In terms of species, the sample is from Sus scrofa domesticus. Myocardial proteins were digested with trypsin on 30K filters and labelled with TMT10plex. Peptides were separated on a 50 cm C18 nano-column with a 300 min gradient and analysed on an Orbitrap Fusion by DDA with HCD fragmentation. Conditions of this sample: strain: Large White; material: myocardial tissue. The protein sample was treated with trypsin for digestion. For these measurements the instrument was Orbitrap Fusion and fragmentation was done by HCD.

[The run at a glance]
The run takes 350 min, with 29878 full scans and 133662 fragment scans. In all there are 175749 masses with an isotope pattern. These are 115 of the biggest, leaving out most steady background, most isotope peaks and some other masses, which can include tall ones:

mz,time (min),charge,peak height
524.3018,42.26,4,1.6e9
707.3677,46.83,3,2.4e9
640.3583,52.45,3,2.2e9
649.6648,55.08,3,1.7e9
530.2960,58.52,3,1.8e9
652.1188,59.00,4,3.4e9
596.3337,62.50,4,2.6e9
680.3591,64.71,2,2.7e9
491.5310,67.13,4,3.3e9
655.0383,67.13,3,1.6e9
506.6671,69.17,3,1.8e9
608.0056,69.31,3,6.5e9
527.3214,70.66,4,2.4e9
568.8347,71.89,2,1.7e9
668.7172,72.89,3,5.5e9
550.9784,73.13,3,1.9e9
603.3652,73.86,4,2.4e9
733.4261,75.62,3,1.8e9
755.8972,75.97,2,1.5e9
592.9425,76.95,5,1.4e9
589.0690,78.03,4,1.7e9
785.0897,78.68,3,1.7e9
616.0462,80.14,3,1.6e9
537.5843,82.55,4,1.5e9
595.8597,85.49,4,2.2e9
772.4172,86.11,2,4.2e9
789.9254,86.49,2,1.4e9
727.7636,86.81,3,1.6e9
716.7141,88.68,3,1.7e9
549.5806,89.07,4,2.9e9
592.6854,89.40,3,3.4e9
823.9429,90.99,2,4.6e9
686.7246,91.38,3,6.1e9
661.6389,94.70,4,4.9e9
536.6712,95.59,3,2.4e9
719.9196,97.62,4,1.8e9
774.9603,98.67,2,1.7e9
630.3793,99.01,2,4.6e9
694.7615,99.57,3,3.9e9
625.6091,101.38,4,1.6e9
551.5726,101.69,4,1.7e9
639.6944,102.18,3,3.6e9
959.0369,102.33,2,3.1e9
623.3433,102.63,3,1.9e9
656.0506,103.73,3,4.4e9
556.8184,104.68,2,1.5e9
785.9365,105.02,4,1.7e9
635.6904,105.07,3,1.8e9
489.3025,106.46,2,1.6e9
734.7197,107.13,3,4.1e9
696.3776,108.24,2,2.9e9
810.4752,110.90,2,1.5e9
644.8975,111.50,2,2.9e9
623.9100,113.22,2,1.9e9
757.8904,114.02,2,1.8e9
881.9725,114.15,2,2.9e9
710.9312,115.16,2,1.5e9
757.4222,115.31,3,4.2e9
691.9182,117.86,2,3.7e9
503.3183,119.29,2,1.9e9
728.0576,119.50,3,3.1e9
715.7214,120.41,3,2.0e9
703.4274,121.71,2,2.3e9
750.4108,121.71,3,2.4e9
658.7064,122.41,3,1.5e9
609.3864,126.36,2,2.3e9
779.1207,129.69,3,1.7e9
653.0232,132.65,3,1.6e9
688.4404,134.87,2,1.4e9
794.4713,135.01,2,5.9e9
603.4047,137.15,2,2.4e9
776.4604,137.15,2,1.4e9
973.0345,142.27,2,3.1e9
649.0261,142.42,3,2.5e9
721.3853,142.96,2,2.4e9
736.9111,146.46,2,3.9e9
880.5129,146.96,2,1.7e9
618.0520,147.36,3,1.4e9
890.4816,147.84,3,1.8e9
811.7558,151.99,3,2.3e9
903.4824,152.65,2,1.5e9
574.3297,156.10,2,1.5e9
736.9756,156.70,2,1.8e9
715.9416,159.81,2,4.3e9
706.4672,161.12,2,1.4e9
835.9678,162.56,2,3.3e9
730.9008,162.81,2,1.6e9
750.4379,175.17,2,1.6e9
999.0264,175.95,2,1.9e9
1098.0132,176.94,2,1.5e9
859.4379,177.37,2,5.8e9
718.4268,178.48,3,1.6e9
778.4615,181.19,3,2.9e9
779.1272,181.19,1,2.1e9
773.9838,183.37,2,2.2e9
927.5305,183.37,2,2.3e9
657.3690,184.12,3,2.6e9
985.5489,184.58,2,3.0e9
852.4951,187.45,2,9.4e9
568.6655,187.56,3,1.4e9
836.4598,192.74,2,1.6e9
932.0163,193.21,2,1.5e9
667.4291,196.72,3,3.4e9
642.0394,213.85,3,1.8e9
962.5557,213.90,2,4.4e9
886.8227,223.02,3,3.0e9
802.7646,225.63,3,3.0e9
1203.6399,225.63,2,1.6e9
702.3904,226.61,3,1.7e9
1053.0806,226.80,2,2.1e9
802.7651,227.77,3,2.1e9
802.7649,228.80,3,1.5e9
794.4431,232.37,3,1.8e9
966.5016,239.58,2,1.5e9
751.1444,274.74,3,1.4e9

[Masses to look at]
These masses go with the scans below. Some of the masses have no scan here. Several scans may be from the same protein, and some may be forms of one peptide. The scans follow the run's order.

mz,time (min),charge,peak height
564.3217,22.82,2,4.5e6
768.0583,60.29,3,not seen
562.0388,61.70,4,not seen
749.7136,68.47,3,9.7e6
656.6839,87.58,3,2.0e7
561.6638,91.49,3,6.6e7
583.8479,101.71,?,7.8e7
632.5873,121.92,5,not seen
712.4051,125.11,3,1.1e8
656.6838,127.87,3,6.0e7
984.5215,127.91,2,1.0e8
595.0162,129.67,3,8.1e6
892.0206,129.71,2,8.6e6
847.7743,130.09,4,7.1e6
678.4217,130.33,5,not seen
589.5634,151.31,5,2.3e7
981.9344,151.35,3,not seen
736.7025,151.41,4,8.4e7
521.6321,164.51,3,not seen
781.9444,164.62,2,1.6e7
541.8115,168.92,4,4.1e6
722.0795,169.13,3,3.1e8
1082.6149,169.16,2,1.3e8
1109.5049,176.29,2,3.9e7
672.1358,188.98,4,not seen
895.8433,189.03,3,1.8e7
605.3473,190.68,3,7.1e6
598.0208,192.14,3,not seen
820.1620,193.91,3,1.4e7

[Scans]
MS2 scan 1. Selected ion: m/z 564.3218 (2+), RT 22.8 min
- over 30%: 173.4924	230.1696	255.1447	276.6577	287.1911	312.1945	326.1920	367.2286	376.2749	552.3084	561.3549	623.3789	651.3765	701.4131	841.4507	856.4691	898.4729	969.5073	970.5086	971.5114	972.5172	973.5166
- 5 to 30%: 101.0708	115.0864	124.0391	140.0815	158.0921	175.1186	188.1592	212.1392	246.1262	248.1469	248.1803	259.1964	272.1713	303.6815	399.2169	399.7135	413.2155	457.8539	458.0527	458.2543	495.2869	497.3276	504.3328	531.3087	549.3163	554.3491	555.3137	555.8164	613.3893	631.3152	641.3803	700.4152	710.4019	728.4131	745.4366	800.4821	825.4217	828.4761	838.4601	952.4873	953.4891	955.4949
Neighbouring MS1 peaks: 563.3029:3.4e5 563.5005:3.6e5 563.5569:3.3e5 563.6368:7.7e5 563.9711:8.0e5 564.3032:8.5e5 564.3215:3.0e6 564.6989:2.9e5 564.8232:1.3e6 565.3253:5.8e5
Peptide call: [TMT6plex]-GPLGSSQPR
Certainty: 0.99
Fragment assignments:
y1+: 175.1186
y2+: 272.1713
y6+: 631.3152
y8+: 841.4507
b1+: 287.1911
b3+: 497.3276
b4+: 554.3491
b5+: 641.3803
b6+: 728.4131
b7+: 856.4691
y1-NH3+: 158.0921
y2-NH3+: 255.1447
b6-H2O+: 710.4019
b7-H2O+: 838.4601
a1+: 259.1964
a5+: 613.3893
a6+: 700.4152
a7+: 828.4761
p-H2O++: 555.3137
immonium Q: 101.0708
intact tag: 230.1696
p-H2O++ 13C: 555.8164

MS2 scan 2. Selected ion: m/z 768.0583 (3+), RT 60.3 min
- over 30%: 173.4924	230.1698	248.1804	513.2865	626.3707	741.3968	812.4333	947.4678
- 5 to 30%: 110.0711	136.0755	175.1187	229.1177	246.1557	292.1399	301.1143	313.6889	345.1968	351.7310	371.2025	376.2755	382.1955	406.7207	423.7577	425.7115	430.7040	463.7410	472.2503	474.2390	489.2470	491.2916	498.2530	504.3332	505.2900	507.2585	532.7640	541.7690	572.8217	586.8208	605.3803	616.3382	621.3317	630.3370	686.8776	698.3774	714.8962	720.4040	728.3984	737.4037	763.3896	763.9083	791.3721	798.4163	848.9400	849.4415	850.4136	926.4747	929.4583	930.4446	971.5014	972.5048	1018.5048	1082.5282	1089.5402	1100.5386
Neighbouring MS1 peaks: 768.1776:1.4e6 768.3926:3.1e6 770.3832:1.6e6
Peptide call: [TMT6plex]-DPALDANSSLAAPSPH[Carbamidomethyl]PEAR
Certainty: 0.75
Fragment assignments:
y1+: 175.1187
y2+: 246.1557
y4+: 472.2503
y6+: 763.3896
y6++: 382.1955
y7+: 850.4136
y7++: 425.7115
y8+: 947.4678
y8++: 474.2390
y9+: 1018.5048
y10+: 1089.5402
b1+: 345.1968
b3+: 513.2865
b4+: 626.3707
b5+: 741.3968
b6+: 812.4333
b7+: 926.4747
b9+: 1100.5386
y8-H2O+: 929.4583
y8-NH3+: 930.4446
b9-H2O+: 1082.5282
int. LD: 229.1177
int. PH[Carbamidomethyl]: 292.1399
int. DAN: 301.1143
immonium H: 110.0711
intact tag: 230.1698

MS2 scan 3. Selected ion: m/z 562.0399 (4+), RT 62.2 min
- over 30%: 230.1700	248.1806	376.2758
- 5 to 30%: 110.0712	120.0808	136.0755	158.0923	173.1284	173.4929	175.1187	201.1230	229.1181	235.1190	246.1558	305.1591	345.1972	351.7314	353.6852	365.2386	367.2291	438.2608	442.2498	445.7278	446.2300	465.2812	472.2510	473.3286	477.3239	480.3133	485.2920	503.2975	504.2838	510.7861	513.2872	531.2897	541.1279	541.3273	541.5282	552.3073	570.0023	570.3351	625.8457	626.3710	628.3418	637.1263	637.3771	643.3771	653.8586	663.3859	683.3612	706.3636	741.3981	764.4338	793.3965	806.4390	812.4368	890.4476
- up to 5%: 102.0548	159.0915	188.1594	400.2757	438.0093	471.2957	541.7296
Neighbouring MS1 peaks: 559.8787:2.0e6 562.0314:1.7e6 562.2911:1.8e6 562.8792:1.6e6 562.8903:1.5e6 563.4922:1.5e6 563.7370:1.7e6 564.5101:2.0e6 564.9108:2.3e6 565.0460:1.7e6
Peptide call: [TMT6plex]-DPALDANSSLAAPSPHPEAR
Certainty: 0.99
Fragment assignments:
y1+: 175.1187
y2+: 246.1558
y4+: 472.2510
y5++: 305.1591
y6+: 706.3636
y6++: 353.6852
y7+: 793.3965
y8+: 890.4476
y8++: 445.7278
b1+: 345.1972
b2+: 442.2498
b3+: 513.2872
b4+: 626.3710
b5+: 741.3981
b6+: 812.4368
y1-NH3+: 158.0923
a3+: 485.2920
immonium E: 102.0548
immonium H: 110.0712
intact tag: 230.1700
y8++ 13C: 446.2300

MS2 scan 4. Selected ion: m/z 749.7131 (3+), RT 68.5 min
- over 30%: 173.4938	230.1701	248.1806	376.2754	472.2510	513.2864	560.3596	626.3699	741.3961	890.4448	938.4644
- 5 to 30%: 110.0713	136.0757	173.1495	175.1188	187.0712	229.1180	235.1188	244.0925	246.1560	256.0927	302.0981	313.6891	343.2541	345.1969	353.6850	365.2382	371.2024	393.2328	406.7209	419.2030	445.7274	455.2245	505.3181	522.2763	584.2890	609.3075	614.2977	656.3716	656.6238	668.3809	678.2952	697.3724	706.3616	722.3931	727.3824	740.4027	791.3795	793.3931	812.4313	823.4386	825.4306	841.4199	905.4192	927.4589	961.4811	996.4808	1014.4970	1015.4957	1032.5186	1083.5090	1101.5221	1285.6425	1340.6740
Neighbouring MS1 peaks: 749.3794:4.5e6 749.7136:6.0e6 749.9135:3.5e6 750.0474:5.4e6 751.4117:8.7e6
Peptide call: [TMT6plex]-DPALDAN[Deamidated]SSLAAPSPHPEAR at M+1
Certainty: 0.90
Fragment assignments:
y1+: 175.1188
y2+: 246.1560
y4+: 472.2510
y5+: 609.3075
y6+: 706.3616
y6++: 353.6850
y7+: 793.3931
y8+: 890.4448
y8++: 445.7274
y9+: 961.4811
y10+: 1032.5186
b1+: 345.1969
b3+: 513.2864
b4+: 626.3699
b5+: 741.3961
b6+: 812.4313
b7+: 927.4589
b8+: 1014.4970
b9+: 1101.5221
b11+: 1285.6425
y4-NH3+: 455.2245
y10-NH3+: 1015.4957
b8-H2O+: 996.4808
b9-H2O+: 1083.5090
int. DA: 187.0712
int. LD: 229.1180
int. PH: 235.1188
int. DAN[Deamidated]: 302.0981
int. PSPH: 419.2030
immonium H: 110.0713
intact tag: 230.1701

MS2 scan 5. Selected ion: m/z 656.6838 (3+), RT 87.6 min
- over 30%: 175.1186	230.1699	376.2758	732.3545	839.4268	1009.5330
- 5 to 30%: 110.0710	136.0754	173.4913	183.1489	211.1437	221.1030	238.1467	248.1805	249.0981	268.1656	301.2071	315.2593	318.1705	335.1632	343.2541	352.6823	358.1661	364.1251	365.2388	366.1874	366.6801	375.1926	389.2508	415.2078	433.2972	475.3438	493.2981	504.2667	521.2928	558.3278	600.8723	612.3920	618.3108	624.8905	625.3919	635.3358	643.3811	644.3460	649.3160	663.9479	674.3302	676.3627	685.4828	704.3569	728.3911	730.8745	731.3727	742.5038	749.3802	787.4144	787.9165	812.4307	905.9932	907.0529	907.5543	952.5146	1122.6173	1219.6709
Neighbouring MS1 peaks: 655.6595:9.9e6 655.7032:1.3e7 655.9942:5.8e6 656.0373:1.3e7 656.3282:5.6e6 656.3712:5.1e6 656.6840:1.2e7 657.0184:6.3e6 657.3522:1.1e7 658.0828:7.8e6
Peptide call: [TMT6plex]-QYNNPIGLYSAETLR
Certainty: 0.99
Fragment assignments:
y1+: 175.1186
y3+: 389.2508
y6+: 676.3627
y7+: 839.4268
y8+: 952.5146
y9+: 1009.5330
y10+: 1122.6173
y11+: 1219.6709
b2+: 521.2928
b3+: 635.3358
b4+: 749.3802
b2-NH3+: 504.2667
b3-NH3+: 618.3108
b4-H2O+: 731.3727
b4-NH3+: 732.3545
a2+: 493.2981
int. PIG: 268.1656
immonium Y: 136.0754
intact tag: 230.1699

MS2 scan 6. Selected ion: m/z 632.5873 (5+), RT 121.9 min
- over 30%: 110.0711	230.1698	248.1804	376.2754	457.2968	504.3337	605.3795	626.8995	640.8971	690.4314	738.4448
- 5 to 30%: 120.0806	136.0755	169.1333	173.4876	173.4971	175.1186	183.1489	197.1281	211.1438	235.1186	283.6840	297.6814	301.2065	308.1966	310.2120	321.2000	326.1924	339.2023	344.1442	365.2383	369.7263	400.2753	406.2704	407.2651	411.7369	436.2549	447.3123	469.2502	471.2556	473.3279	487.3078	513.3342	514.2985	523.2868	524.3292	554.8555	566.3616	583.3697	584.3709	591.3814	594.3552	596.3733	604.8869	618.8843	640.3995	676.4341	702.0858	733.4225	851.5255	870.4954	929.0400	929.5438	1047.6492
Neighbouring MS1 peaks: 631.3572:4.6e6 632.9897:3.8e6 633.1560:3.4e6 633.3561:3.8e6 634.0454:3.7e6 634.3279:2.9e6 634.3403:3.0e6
Peptide call: SK[TMT6plex]RPIPISTAVPPIQSPLPVIPHQK[TMT6plex]
Certainty: 0.99
Fragment assignments:
y1+: 376.2754
y2+: 504.3337
y3++: 321.2000
y4+: 738.4448
y4++: 369.7263
y5+: 851.5255
y7+: 1047.6492
y7++: 524.3292
b5++: 406.2704
b8++: 554.8555
b9++: 605.3795
b10++: 640.8971
b11++: 690.4314
y2-NH3+: 487.3078
b3-NH3+: 584.3709
b9-H2O++: 596.3733
int. VP-CO: 169.1333
int. PI-CO: 183.1489
int. VP: 197.1281
int. PI: 211.1438
int. PH: 235.1186
int. PIP: 308.1966
int. LPV: 310.2120
int. PIQ: 339.2023
int. VPPI: 407.2651
int. PPIQ: 436.2549
int. PPIQS: 523.2868
immonium H: 110.0711
intact tag: 230.1698

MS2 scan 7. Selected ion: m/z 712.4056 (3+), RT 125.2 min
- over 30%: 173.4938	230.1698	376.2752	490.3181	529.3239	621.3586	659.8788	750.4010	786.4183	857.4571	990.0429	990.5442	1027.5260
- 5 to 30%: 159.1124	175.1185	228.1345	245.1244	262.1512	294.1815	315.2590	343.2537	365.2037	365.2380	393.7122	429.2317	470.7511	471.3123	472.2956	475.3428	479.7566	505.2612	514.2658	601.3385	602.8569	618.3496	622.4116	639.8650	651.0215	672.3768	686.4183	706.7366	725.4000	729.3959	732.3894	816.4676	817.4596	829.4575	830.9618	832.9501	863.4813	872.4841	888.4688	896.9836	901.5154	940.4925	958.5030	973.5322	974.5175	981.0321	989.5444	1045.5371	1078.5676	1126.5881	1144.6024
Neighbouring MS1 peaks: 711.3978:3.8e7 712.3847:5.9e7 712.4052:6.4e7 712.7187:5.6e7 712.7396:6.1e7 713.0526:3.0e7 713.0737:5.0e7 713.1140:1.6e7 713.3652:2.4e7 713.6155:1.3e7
Peptide call: [TMT6plex]-LQGGK[TMT6plex]DFNMPLTISR
Certainty: 0.99
Fragment assignments:
y1+: 175.1185
y2+: 262.1512
y6+: 686.4183
y7+: 817.4596
y9+: 1078.5676
y13++: 832.9501
y14++: 896.9836
b1+: 343.2537
b2+: 471.3123
b6++: 529.3239
b7++: 602.8569
b8++: 659.8788
b9++: 725.4000
y2-NH3+: 245.1244
y14-NH3++: 888.4688
b12-NH3++: 872.4841
a1+: 315.2590
p-NH3+++: 706.7366
intact tag: 230.1698
Likely also present: [TMT6plex]-LEEAGGATSVQIEMNK[TMT6plex] [z=3] - y1+ 376.2752, b2+ 472.2956, y2+ 490.3181, b3+ 601.3385, y3+ 621.3586, b4+ 672.3768, b5+ 729.3959, y4+ 750.4010, b6+ 786.4183, b7+ 857.4571, y5+ 863.4813, b8+ 958.5030, b9+ 1045.5371, b10+ 1144.6024

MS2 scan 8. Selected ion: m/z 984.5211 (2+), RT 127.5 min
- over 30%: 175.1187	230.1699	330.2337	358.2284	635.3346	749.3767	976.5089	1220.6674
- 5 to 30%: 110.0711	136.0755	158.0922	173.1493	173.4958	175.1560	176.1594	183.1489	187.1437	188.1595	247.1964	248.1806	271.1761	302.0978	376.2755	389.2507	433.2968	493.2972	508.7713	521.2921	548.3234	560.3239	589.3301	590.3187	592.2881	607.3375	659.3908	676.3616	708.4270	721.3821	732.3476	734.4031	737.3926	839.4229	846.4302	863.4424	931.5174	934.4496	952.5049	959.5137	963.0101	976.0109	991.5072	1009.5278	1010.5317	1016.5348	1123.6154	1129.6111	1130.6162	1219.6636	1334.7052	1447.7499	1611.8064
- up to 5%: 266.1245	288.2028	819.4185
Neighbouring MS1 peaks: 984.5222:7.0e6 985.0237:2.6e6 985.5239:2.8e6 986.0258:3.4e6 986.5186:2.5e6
Same neutral mass as scan 5, at another charge, but 40 min later. Shared peaks include scan 5's b4+, y1+, y3+, y6+, y7+, y8+, y9+ and y11+.
Peptide call: [TMT6plex]-QYNNPIGLYSAETLR
Certainty: 0.99
Fragment assignments:
y1+: 175.1187
y2+: 288.2028
y3+: 389.2507
y5+: 589.3301
y6+: 676.3616
y7+: 839.4229
y8+: 952.5049
y9+: 1009.5278
y11+: 1219.6636
y13+: 1447.7499
b1+: 358.2284
b2+: 521.2921
b3+: 635.3346
b4+: 749.3767
b5+: 846.4302
b6+: 959.5137
b7+: 1016.5348
b8+: 1129.6111
y1-NH3+: 158.0922
y2-NH3+: 271.1761
b4-NH3+: 732.3476
a1+: 330.2337
a2+: 493.2972
a3+: 607.3375
a4+: 721.3821
a6+: 931.5174
p-NH3++: 976.0109
immonium Y: 136.0755
intact tag: 230.1699
p-NH3++ 13C: 976.5089
y9+ 13C: 1010.5317
b8+ 13C: 1130.6162
y11+ 13C: 1220.6674

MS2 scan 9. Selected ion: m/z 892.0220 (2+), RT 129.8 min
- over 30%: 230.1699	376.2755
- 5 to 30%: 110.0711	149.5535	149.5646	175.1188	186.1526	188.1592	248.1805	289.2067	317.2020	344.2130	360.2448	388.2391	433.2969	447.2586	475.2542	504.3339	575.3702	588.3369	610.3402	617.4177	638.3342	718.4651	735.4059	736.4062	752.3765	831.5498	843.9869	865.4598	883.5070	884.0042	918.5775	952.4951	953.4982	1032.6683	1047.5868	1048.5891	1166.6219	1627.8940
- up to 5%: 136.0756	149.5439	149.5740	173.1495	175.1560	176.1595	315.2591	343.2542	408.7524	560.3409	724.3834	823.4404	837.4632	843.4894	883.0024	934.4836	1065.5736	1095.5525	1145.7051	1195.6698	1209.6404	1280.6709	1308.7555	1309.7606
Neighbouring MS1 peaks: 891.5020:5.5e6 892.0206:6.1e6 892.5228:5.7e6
Peptide call: [TMT6plex]-SASYNLSLTLQK[TMT6plex]
Certainty: 0.99
Fragment assignments:
y1+: 376.2755
y2+: 504.3339
y3+: 617.4177
y4+: 718.4651
y5+: 831.5498
y6+: 918.5775
y8+: 1145.7051
b1+: 317.2020
b2+: 388.2391
b4+: 638.3342
b5+: 752.3765
b6+: 865.4598
b7+: 952.4951
b8+: 1065.5736
b9+: 1166.6219
b7-H2O+: 934.4836
a1+: 289.2067
a2+: 360.2448
a4+: 610.3402
a5+: 724.3834
a6+: 837.4632
p-NH3++: 883.5070
immonium Y: 136.0756
intact tag: 230.1699
p-NH3++ 13C: 884.0042
b7+ 13C: 953.4982

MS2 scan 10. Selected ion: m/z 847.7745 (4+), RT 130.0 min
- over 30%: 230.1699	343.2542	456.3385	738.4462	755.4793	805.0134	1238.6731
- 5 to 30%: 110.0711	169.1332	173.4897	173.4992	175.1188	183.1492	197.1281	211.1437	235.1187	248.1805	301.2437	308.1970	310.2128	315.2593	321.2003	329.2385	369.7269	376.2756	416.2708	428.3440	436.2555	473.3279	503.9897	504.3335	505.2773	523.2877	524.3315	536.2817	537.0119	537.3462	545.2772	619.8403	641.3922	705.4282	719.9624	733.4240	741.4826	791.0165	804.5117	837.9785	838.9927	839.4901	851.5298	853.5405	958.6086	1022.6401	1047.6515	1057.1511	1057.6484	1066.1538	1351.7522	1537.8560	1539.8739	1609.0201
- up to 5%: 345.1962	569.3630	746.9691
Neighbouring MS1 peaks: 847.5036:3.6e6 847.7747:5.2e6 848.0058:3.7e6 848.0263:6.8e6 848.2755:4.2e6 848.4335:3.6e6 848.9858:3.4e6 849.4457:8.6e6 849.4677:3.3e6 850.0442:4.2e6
Against scan 6, this peptide measures about 229.17 Da heavier. Recurring here: that scan's y1+, y2+, y3++, y4+, y4++, y5+, y7+ and y7++. Shifted by that mass, divided by the ion's charge: scan 6's b9++ to 719.9624, b10++ to 755.4793, b11++ to 805.0134.
Peptide call: [TMT6plex]-SK[TMT6plex]RPIPISTAVPPIQSPLPVIPHQK[TMT6plex]
Certainty: 0.99
Fragment assignments:
y1+: 376.2756
y2+: 504.3335
y3+: 641.3922
y3++: 321.2003
y4+: 738.4462
y4++: 369.7269
y5+: 851.5298
y7+: 1047.6515
y7++: 524.3315
b9++: 719.9624
b10++: 755.4793
b10+++: 503.9897
b11+: 1609.0201
b11++: 805.0134
b11+++: 537.0119
b12++: 853.5405
b12+++: 569.3630
b14++: 958.6086
b15++: 1022.6401
b16++: 1066.1538
b10-NH3++: 746.9691
b16-H2O++: 1057.1511
b16-NH3++: 1057.6484
int. VP-CO: 169.1332
int. PI-CO: 183.1492
int. VP: 197.1281
int. PI: 211.1437
int. PH: 235.1187
int. PIP: 308.1970
int. LPV: 310.2128
int. PPIQ: 436.2555
int. PPIQS: 523.2877
immonium H: 110.0711
intact tag: 230.1699
b11+++ 13C: 537.3462

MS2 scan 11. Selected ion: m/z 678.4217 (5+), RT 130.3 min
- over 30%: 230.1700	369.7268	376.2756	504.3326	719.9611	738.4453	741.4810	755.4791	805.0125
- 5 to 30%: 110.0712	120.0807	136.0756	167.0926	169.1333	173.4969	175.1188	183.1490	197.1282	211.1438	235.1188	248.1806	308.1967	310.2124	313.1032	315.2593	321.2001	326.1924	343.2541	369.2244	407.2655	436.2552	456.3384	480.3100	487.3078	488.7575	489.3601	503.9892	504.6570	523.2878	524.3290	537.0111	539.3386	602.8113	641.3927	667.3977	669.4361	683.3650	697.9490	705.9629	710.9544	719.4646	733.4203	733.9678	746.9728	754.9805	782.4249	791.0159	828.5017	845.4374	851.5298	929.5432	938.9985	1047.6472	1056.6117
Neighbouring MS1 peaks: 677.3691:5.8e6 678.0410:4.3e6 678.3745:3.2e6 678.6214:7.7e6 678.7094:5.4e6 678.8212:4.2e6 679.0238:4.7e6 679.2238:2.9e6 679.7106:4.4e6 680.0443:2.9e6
The same neutral mass as scan 10, at another charge and at about the same time. Shared peaks include scan 10's y2+, y3+, y3++, y4+, y4++, y5+, y7+ and y7++.
Peptide call: [TMT6plex]-SK[TMT6plex]RPIPISTAVPPIQSPLPVIPHQK[TMT6plex]
Certainty: 0.90
Fragment assignments:
y1+: 376.2756
y2+: 504.3326
y3+: 641.3927
y3++: 321.2001
y4+: 738.4453
y4++: 369.7268
y5+: 851.5298
y7+: 1047.6472
y7++: 524.3290
b8++: 669.4361
b9++: 719.9611
b9+++: 480.3100
b10++: 755.4791
b10+++: 503.9892
b11++: 805.0125
b11+++: 537.0111
y2-NH3+: 487.3078
b9-H2O++: 710.9544
b10-NH3++: 746.9728
int. VP-CO: 169.1333
int. PI-CO: 183.1490
int. VP: 197.1282
int. PI: 211.1438
int. PH: 235.1188
int. PIP: 308.1967
int. LPV: 310.2124
int. VPPI: 407.2655
int. PPIQ: 436.2552
int. PPIQS: 523.2878
immonium H: 110.0712
intact tag: 230.1700

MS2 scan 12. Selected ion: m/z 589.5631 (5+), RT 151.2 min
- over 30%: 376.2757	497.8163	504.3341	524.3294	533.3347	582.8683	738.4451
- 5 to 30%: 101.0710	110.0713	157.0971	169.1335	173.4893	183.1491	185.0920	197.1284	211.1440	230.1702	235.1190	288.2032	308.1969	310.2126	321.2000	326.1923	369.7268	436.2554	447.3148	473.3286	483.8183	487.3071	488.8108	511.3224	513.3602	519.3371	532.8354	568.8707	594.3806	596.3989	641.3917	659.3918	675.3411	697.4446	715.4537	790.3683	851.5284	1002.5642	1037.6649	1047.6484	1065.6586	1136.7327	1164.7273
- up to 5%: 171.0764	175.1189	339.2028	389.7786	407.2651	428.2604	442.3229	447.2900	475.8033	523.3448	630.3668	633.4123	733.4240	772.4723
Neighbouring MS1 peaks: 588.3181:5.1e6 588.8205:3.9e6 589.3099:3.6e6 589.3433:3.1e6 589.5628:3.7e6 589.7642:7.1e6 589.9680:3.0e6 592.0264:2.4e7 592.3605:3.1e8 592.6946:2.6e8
Compared with scan 6, the neutral mass is about 215.12 Da lighter. Shared peaks include scan 6's y1+, y2+, y3++, y4+, y4++, y5+, y7+ and y7++. Shifted by that mass, divided by the ion's charge: that scan's b8++ to 447.2900 (b6++ here), b9++ to 497.8163 (b7++ here), b10++ to 533.3347 (b8++ here), b11++ to 582.8683 (b9++ here).
Peptide call: [TMT6plex]-RPIPISTAVPPIQSPLPVIPHQK[TMT6plex]
Certainty: 0.99
Fragment assignments:
y1+: 376.2757
y2+: 504.3341
y3+: 641.3917
y3++: 321.2000
y4+: 738.4451
y4++: 369.7268
y5+: 851.5284
y6++: 475.8033
y7+: 1047.6484
y7++: 524.3294
b6++: 447.2900
b7++: 497.8163
b8+: 1065.6586
b8++: 533.3347
b9+: 1164.7273
b9++: 582.8683
y2-NH3+: 487.3071
b7-H2O++: 488.8108
a8+: 1037.6649
a9+: 1136.7327
int. SP-CO: 157.0971
int. VP-CO: 169.1335
int. PI-CO: 183.1491
int. SP: 185.0920
int. VP: 197.1284
int. PI: 211.1440
int. PH: 235.1190
int. PIP: 308.1969
int. LPV: 310.2126
int. PIQ: 339.2028
int. VPPI: 407.2651
int. PPIQ: 436.2554
immonium Q: 101.0710
immonium H: 110.0713
intact tag: 230.1702

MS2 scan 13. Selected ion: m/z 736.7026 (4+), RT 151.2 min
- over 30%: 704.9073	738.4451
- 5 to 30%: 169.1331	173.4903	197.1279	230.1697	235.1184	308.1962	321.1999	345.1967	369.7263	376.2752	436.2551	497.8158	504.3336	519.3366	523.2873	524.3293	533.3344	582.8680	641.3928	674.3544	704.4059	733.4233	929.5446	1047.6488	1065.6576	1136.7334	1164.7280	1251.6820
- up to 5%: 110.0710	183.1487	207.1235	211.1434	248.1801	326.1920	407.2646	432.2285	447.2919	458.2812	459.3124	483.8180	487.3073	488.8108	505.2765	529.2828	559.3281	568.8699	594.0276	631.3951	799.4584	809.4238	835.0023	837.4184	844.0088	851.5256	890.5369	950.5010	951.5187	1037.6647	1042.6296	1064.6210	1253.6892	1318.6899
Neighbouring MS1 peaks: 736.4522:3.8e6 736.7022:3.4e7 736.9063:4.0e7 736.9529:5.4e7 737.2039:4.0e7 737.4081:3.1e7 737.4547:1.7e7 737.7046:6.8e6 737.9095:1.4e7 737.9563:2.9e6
The same neutral mass as scan 12, at another charge and at about the same time. The peaks in common include that scan's y2+, y3+, y3++, y4+, y4++, y5+, y7+ and y7++.
Peptide call: [TMT6plex]-RPIPISTAVPPIQSPLPVIPHQK[TMT6plex]
Certainty: 0.99
Fragment assignments:
y1+: 376.2752
y2+: 504.3336
y3+: 641.3928
y3++: 321.1999
y4+: 738.4451
y4++: 369.7263
y5+: 851.5256
y7+: 1047.6488
y7++: 524.3293
y14++: 890.5369
y14+++: 594.0276
b6++: 447.2919
b7++: 497.8158
b8+: 1065.6576
b8++: 533.3344
b9+: 1164.7280
b9++: 582.8680
b10++: 631.3951
b14++: 844.0088
y2-NH3+: 487.3073
b7-H2O++: 488.8108
b14-H2O++: 835.0023
a8+: 1037.6647
a9+: 1136.7334
int. VP-CO: 169.1331
int. PI-CO: 183.1487
int. VP: 197.1279
int. PH-CO: 207.1235
int. PI: 211.1434
int. PH: 235.1184
int. PIP: 308.1962
int. VPPI: 407.2646
int. PPIQ: 436.2551
int. PPIQS: 523.2873
immonium H: 110.0710
intact tag: 230.1697

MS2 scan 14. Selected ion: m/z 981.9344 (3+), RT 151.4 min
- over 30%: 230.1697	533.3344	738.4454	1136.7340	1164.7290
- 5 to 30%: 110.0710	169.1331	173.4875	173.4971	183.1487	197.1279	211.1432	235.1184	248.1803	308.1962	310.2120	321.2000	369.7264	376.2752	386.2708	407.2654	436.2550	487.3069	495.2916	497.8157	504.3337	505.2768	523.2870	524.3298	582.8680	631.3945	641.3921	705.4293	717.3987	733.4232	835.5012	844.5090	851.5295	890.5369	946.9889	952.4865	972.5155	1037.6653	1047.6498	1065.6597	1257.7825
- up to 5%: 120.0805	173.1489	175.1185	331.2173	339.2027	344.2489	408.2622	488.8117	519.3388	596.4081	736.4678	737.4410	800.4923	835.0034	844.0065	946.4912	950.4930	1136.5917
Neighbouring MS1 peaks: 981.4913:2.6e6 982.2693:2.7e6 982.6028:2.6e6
Same neutral mass as scan 13, in a different charge state and at about the same time. Recurring here: that scan's y3+, y3++, y4+, y4++, y5+, y7+, y7++ and y14++.
Peptide call: [TMT6plex]-RPIPISTAVPPIQSPLPVIPHQK[TMT6plex]
Certainty: 0.99
Fragment assignments:
y1+: 376.2752
y2+: 504.3337
y3+: 641.3921
y3++: 321.2000
y4+: 738.4454
y4++: 369.7264
y5+: 851.5295
y7+: 1047.6498
y7++: 524.3298
y9+: 1257.7825
y14++: 890.5369
b1+: 386.2708
b3+: 596.4081
b7++: 497.8157
b8+: 1065.6597
b8++: 533.3344
b9+: 1164.7290
b9++: 582.8680
b10++: 631.3945
b12++: 736.4678
b13++: 800.4923
b14++: 844.0065
y2-NH3+: 487.3069
b7-H2O++: 488.8117
b14-H2O++: 835.0034
b14-NH3++: 835.5012
a8+: 1037.6653
a9+: 1136.7340
int. VP-CO: 169.1331
int. PI-CO: 183.1487
int. VP: 197.1279
int. PI: 211.1432
int. PH: 235.1184
int. PIP: 308.1962
int. LPV: 310.2120
int. PIQ: 339.2027
int. VPPI: 407.2654
int. PPIQ: 436.2550
int. PPIQS: 523.2870
immonium H: 110.0710
intact tag: 230.1697
b14++ 13C: 844.5090

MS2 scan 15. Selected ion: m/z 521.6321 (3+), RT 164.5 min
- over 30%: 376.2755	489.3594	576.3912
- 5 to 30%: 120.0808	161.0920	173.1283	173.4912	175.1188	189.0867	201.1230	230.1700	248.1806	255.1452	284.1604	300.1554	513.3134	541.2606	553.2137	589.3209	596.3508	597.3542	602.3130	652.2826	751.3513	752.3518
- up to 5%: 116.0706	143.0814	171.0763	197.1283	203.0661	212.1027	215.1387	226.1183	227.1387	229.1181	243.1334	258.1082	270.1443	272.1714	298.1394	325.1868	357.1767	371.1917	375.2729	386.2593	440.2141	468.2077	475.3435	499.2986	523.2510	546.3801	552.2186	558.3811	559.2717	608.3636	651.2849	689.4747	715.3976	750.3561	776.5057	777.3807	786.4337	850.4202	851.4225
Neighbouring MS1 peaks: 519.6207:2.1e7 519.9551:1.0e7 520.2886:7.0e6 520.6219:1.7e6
Peptide call: TSLEGALDSLSLK[TMT6plex]
Certainty: 0.99
Fragment assignments:
y1+: 376.2755
y2+: 489.3594
y3+: 576.3912
y4+: 689.4747
y5+: 776.5057
b2+: 189.0867
b6+: 559.2717
y3-H2O+: 558.3811
b2-H2O+: 171.0763
b3-H2O+: 284.1604
b6-H2O+: 541.2606
a2+: 161.0920
int. SL-CO: 173.1283
int. SL: 201.1230
int. DS: 203.0661
int. LE-CO: 215.1387
int. LD: 229.1181
int. LE: 243.1334
int. EGA: 258.1082
int. LEG: 300.1554
int. GALD: 357.1767
int. LEGA: 371.1917
intact tag: 230.1700

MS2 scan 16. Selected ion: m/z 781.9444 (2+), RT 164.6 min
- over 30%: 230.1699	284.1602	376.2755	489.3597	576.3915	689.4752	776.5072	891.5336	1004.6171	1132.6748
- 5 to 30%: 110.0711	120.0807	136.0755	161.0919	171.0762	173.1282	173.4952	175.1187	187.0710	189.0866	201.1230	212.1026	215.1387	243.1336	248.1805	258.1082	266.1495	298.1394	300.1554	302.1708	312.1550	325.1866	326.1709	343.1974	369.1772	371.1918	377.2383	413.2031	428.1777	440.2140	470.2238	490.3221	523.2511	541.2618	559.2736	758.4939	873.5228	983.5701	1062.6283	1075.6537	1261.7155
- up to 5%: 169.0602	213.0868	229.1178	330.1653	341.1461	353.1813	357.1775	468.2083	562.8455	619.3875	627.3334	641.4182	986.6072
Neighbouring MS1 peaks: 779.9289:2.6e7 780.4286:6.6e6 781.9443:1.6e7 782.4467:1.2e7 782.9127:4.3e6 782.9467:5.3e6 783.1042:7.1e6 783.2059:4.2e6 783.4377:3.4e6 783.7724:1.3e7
The same neutral mass as scan 15, at another charge and at about the same time. Recurring here: that scan's b2+, b6+, y1+, y2+, y3+, y4+ and y5+.
Peptide call: TSLEGALDSLSLK[TMT6plex]
Certainty: 0.99
Fragment assignments:
y1+: 376.2755
y2+: 489.3597
y3+: 576.3915
y4+: 689.4752
y5+: 776.5072
y6+: 891.5336
y7+: 1004.6171
y8+: 1075.6537
y9+: 1132.6748
y10+: 1261.7155
b2+: 189.0866
b3+: 302.1708
b6+: 559.2736
y5-H2O+: 758.4939
y6-H2O+: 873.5228
y7-H2O+: 986.6072
b2-H2O+: 171.0762
b3-H2O+: 284.1602
b4-H2O+: 413.2031
b5-H2O+: 470.2238
b6-H2O+: 541.2618
a2+: 161.0919
int. EG-H2O: 169.0602
int. SL-CO: 173.1282
int. EG: 187.0710
int. SL: 201.1230
int. LE-CO: 215.1387
int. LD: 229.1178
int. LE: 243.1336
int. EGA: 258.1082
int. LEG: 300.1554
int. SLE-H2O: 312.1550
int. SLE: 330.1653
int. GALD: 357.1775
int. LEGA: 371.1918
intact tag: 230.1699

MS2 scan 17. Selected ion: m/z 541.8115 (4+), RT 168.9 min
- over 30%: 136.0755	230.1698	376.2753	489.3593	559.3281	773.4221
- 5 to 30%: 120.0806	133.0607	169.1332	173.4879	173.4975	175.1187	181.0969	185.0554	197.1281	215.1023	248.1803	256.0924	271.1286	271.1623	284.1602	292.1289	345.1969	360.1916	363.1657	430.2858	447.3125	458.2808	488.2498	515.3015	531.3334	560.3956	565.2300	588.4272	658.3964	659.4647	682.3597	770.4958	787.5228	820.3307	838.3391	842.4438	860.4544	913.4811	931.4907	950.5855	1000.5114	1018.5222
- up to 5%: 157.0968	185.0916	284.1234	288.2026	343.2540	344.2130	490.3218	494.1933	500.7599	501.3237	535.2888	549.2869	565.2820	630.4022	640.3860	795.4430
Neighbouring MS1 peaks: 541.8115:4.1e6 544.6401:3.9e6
Peptide call: [TMT6plex]-DLTVDSASPVYQAVIK[TMT6plex]
Certainty: 0.99
Fragment assignments:
y1+: 376.2753
y2+: 489.3593
y3+: 588.4272
y4+: 659.4647
y5+: 787.5228
y6+: 950.5855
b1+: 345.1969
b2+: 458.2808
b3+: 559.3281
b4+: 658.3964
b5+: 773.4221
b6+: 860.4544
b7+: 931.4907
b8+: 1018.5222
y5-NH3+: 770.4958
b4-H2O+: 640.3860
b6-H2O+: 842.4438
b7-H2O+: 913.4811
b8-H2O+: 1000.5114
a2+: 430.2858
a3+: 531.3334
a4+: 630.4022
int. SP-CO: 157.0968
int. PV-CO: 169.1332
int. SP: 185.0916
int. PV: 197.1281
int. VD: 215.1023
int. SPV: 284.1602
int. YQ: 292.1289
int. PVY: 360.1916
int. YQA: 363.1657
int. PVYQ: 488.2498
immonium Y: 136.0755
intact tag: 230.1698

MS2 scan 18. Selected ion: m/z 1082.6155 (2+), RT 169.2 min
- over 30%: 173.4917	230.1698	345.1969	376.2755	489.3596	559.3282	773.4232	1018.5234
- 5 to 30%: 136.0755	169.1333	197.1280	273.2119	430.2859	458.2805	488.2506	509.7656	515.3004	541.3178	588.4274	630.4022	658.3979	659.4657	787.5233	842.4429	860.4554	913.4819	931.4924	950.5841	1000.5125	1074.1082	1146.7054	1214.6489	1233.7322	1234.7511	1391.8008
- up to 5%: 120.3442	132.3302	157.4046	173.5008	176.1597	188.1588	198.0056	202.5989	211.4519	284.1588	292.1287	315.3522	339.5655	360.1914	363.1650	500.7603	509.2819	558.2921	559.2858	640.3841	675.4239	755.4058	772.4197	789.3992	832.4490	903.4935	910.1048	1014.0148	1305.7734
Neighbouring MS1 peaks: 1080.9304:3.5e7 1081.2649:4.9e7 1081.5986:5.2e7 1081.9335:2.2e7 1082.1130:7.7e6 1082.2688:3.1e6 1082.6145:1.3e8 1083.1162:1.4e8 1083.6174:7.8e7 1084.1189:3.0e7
The same neutral mass as scan 17, at another charge and at about the same time. Recurring here: that scan's b7+, b8+, y1+, y2+, y3+, y4+, y5+ and y6+.
Peptide call: [TMT6plex]-DLTVDSASPVYQAVIK[TMT6plex]
Certainty: 0.99
Fragment assignments:
y1+: 376.2755
y2+: 489.3596
y3+: 588.4274
y4+: 659.4657
y5+: 787.5233
y6+: 950.5841
y8+: 1146.7054
y9+: 1233.7322
y11+: 1391.8008
b1+: 345.1969
b2+: 458.2805
b3+: 559.3282
b4+: 658.3979
b5+: 773.4232
b6+: 860.4554
b7+: 931.4924
b8+: 1018.5234
b10+: 1214.6489
b3-H2O+: 541.3178
b4-H2O+: 640.3841
b5-H2O+: 755.4058
b6-H2O+: 842.4429
b7-H2O+: 913.4819
b8-H2O+: 1000.5125
a2+: 430.2859
a4+: 630.4022
a7+: 903.4935
p-NH3++: 1074.1082
int. PV-CO: 169.1333
int. PV: 197.1280
int. SPV: 284.1588
int. YQ: 292.1287
int. PVY: 360.1914
int. YQA: 363.1650
int. PVYQ: 488.2506
int. PVYQA: 559.2858
immonium Y: 136.0755
intact tag: 230.1698

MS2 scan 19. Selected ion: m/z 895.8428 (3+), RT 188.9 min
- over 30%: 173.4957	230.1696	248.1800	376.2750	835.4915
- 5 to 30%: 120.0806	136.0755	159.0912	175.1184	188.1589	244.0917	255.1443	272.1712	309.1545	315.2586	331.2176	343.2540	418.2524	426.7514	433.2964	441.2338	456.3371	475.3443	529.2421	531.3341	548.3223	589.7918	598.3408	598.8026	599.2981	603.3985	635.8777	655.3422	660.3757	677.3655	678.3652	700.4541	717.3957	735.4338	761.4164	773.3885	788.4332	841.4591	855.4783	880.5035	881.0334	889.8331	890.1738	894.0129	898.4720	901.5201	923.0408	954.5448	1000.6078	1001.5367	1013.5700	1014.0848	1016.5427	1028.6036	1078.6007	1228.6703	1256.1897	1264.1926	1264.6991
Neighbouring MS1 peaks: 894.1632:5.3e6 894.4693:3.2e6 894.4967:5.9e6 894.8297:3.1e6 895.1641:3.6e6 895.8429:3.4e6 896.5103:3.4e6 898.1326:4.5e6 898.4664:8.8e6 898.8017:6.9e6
Peptide call: none found

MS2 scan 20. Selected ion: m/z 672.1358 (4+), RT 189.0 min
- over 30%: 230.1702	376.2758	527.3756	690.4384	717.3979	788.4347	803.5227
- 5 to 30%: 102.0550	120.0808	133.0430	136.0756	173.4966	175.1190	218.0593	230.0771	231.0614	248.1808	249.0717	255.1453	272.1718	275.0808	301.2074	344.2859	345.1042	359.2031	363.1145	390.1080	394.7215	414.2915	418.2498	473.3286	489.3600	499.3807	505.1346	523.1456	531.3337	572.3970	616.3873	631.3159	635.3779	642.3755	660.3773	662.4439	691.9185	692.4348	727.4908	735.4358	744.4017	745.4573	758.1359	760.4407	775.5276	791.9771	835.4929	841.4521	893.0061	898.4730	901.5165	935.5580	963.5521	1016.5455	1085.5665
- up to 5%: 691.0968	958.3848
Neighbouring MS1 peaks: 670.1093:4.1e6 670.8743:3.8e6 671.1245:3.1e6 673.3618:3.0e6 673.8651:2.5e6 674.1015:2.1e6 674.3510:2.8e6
Peptide call: none found

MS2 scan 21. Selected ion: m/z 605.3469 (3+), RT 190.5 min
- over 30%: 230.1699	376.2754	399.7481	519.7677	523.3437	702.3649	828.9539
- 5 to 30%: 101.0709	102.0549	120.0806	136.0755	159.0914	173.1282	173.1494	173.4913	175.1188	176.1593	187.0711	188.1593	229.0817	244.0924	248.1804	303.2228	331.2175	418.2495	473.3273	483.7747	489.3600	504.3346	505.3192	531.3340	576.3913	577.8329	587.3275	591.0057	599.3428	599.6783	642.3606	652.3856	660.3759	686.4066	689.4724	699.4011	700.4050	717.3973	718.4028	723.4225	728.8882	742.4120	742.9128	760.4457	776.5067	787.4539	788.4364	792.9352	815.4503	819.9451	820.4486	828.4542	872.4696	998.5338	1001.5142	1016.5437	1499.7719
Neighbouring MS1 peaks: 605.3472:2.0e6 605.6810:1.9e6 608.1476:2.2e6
Against scan 15, the neutral mass is about 251.14 Da heavier. Recurring here: that scan's y1+, y2+, y3+, y4+ and y5+.
Peptide call: [TMT6plex]-TSLEGALDSLSLK[TMT6plex], carrying a sodium ion in place of a proton (+21.982 Da) at an undetermined site
Certainty: 0.90
Fragment assignments:
y1+: 376.2754
y2+: 489.3600
y3+: 576.3913
y4+: 689.4724
y5+: 776.5067
y9++: 577.8329
y10++: 642.3606
y12++: 742.4120
b1+: 331.2175
b2+: 418.2495
b3+: 531.3340
b4+: 660.3759
b5+: 717.3973
b6+: 788.4364
a1+: 303.2228
p-H2O+++: 599.3428
immonium E: 102.0549
intact tag: 230.1699
p-H2O+++ 13C: 599.6783
y12++ 13C: 742.9128

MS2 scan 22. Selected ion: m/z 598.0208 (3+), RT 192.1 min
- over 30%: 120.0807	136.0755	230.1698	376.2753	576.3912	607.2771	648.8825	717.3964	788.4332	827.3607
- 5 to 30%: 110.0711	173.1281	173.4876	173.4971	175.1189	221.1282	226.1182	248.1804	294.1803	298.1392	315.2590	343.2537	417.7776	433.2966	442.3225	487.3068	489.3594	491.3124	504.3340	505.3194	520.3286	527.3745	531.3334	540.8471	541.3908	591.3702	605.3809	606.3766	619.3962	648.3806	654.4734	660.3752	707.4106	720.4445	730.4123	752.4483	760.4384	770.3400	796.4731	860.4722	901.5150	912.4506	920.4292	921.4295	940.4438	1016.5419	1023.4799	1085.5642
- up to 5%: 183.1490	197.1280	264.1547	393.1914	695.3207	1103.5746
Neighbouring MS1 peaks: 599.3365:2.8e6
Compared with scan 15, this peptide measures about 229.17 Da heavier. Shared peaks include that scan's y1+, y2+ and y3+. Shifted by that mass: scan 15's b6+ to 788.4332.
Peptide call: [TMT6plex]-TSLEGALDSLSLK[TMT6plex]
Certainty: 0.99
Fragment assignments:
y1+: 376.2753
y2+: 489.3594
y3+: 576.3912
b3+: 531.3334
b4+: 660.3752
b5+: 717.3964
b6+: 788.4332
b7+: 901.5150
b8+: 1016.5419
b9+: 1103.5746
b9-H2O+: 1085.5642
a6+: 760.4384
intact tag: 230.1698

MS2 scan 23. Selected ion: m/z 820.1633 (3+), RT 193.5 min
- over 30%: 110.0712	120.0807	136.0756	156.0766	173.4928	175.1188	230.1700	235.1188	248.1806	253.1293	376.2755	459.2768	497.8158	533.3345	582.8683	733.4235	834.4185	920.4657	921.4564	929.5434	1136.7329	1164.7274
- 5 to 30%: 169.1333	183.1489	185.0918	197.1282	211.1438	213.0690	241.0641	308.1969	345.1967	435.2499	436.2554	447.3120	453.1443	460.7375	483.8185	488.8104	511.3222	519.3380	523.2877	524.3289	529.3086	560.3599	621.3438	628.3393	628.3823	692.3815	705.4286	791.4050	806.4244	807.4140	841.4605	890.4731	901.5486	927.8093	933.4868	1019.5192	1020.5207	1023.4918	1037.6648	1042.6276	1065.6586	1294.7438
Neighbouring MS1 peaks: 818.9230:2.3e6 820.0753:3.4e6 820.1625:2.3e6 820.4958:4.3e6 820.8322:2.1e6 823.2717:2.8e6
Compared with scan 12, this peptide measures about 485.31 Da lighter. The peaks in common include scan 12's b7++, b8+, b8++, b9+ and b9++. Shifted by that mass: that scan's y3+ to 156.0766 (y1+ here), y4+ to 253.1293 (y2+ here).
Peptide call: [TMT6plex]-RPIPISTAVPPIQSPLPVIPH
Certainty: 0.80
Fragment assignments:
y1+: 156.0766
y2+: 253.1293
y12+: 1294.7438
b7++: 497.8158
b8+: 1065.6586
b8++: 533.3345
b9+: 1164.7274
b9++: 582.8683
y2-H2O+: 235.1188
b7-H2O++: 488.8104
b8-H2O++: 524.3289
a8+: 1037.6648
a9+: 1136.7329
int. PIP: 308.1969
int. PPIQ: 436.2554
int. PPIQS: 523.2877
immonium H: 110.0712
intact tag: 230.1700

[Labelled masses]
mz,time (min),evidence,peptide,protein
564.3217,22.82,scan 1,[TMT6plex]-GPLGSSQPR,LIM domain binding 3 (A0A8D1YGR1)
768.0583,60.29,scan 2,[TMT6plex]-DPALDANSSLAAPSPH[Carbamidomethyl]PEAR (uncertain),"LIM domain binding 3 (A0A8D1YGR1), if the peptide is right"
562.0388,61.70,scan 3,[TMT6plex]-DPALDANSSLAAPSPHPEAR,LIM domain binding 3 (A0A8D1YGR1)
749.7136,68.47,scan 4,[TMT6plex]-DPALDAN[Deamidated]SSLAAPSPHPEAR at M+1,LIM domain binding 3 (A0A8D1YGR1)
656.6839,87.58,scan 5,[TMT6plex]-QYNNPIGLYSAETLR,LIM domain binding 3 (A0A8D1YGR1)
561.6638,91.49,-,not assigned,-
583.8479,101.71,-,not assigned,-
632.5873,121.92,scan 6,SK[TMT6plex]RPIPISTAVPPIQSPLPVIPHQK[TMT6plex],LIM domain binding 3 (A0A8D1YGR1)
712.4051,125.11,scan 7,[TMT6plex]-LQGGK[TMT6plex]DFNMPLTISR,LIM domain binding 3 (A0A8D1YGR1)
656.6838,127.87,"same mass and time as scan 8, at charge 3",[TMT6plex]-QYNNPIGLYSAETLR,LIM domain binding 3 (A0A8D1YGR1)
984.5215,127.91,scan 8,[TMT6plex]-QYNNPIGLYSAETLR,LIM domain binding 3 (A0A8D1YGR1)
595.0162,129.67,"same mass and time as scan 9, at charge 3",[TMT6plex]-SASYNLSLTLQK[TMT6plex],LIM domain binding 3 (A0A8D1YGR1)
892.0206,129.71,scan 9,[TMT6plex]-SASYNLSLTLQK[TMT6plex],LIM domain binding 3 (A0A8D1YGR1)
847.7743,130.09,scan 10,[TMT6plex]-SK[TMT6plex]RPIPISTAVPPIQSPLPVIPHQK[TMT6plex],LIM domain binding 3 (A0A8D1YGR1)
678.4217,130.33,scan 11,[TMT6plex]-SK[TMT6plex]RPIPISTAVPPIQSPLPVIPHQK[TMT6plex],LIM domain binding 3 (A0A8D1YGR1)
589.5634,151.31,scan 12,[TMT6plex]-RPIPISTAVPPIQSPLPVIPHQK[TMT6plex],LIM domain binding 3 (A0A8D1YGR1)
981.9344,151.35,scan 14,[TMT6plex]-RPIPISTAVPPIQSPLPVIPHQK[TMT6plex],LIM domain binding 3 (A0A8D1YGR1)
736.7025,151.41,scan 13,[TMT6plex]-RPIPISTAVPPIQSPLPVIPHQK[TMT6plex],LIM domain binding 3 (A0A8D1YGR1)
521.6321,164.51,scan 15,TSLEGALDSLSLK[TMT6plex],LIM domain binding 3 (A0A8D1YGR1)
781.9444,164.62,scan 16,TSLEGALDSLSLK[TMT6plex],LIM domain binding 3 (A0A8D1YGR1)
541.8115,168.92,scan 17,[TMT6plex]-DLTVDSASPVYQAVIK[TMT6plex],LIM domain binding 3 (A0A8D1YGR1)
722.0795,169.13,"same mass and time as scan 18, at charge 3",[TMT6plex]-DLTVDSASPVYQAVIK[TMT6plex],LIM domain binding 3 (A0A8D1YGR1)
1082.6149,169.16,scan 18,[TMT6plex]-DLTVDSASPVYQAVIK[TMT6plex],LIM domain binding 3 (A0A8D1YGR1)
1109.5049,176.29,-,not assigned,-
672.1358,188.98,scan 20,not assigned,-
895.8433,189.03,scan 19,not assigned,-
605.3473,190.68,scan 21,[TMT6plex]-TSLEGALDSLSLK[TMT6plex] with a sodium ion in place of a proton (+21.982 Da); the site is not settled,LIM domain binding 3 (A0A8D1YGR1)
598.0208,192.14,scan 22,[TMT6plex]-TSLEGALDSLSLK[TMT6plex],LIM domain binding 3 (A0A8D1YGR1)
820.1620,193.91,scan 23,[TMT6plex]-RPIPISTAVPPIQSPLPVIPH (uncertain),"LIM domain binding 3 (A0A8D1YGR1), if the peptide is right"

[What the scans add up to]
- Scans 1, 3, 4, 5, 6, 7, 8, 9, 10, 11, 12, 13, 14, 15, 16, 17, 18, 21 and 22: 9 peptides of LIM domain binding 3 (A0A8D1YGR1). These scans cover residues 17-31, 71-127, 172-208 and 304-319 of its 722 residues. Scans 2 and 23 may belong here too.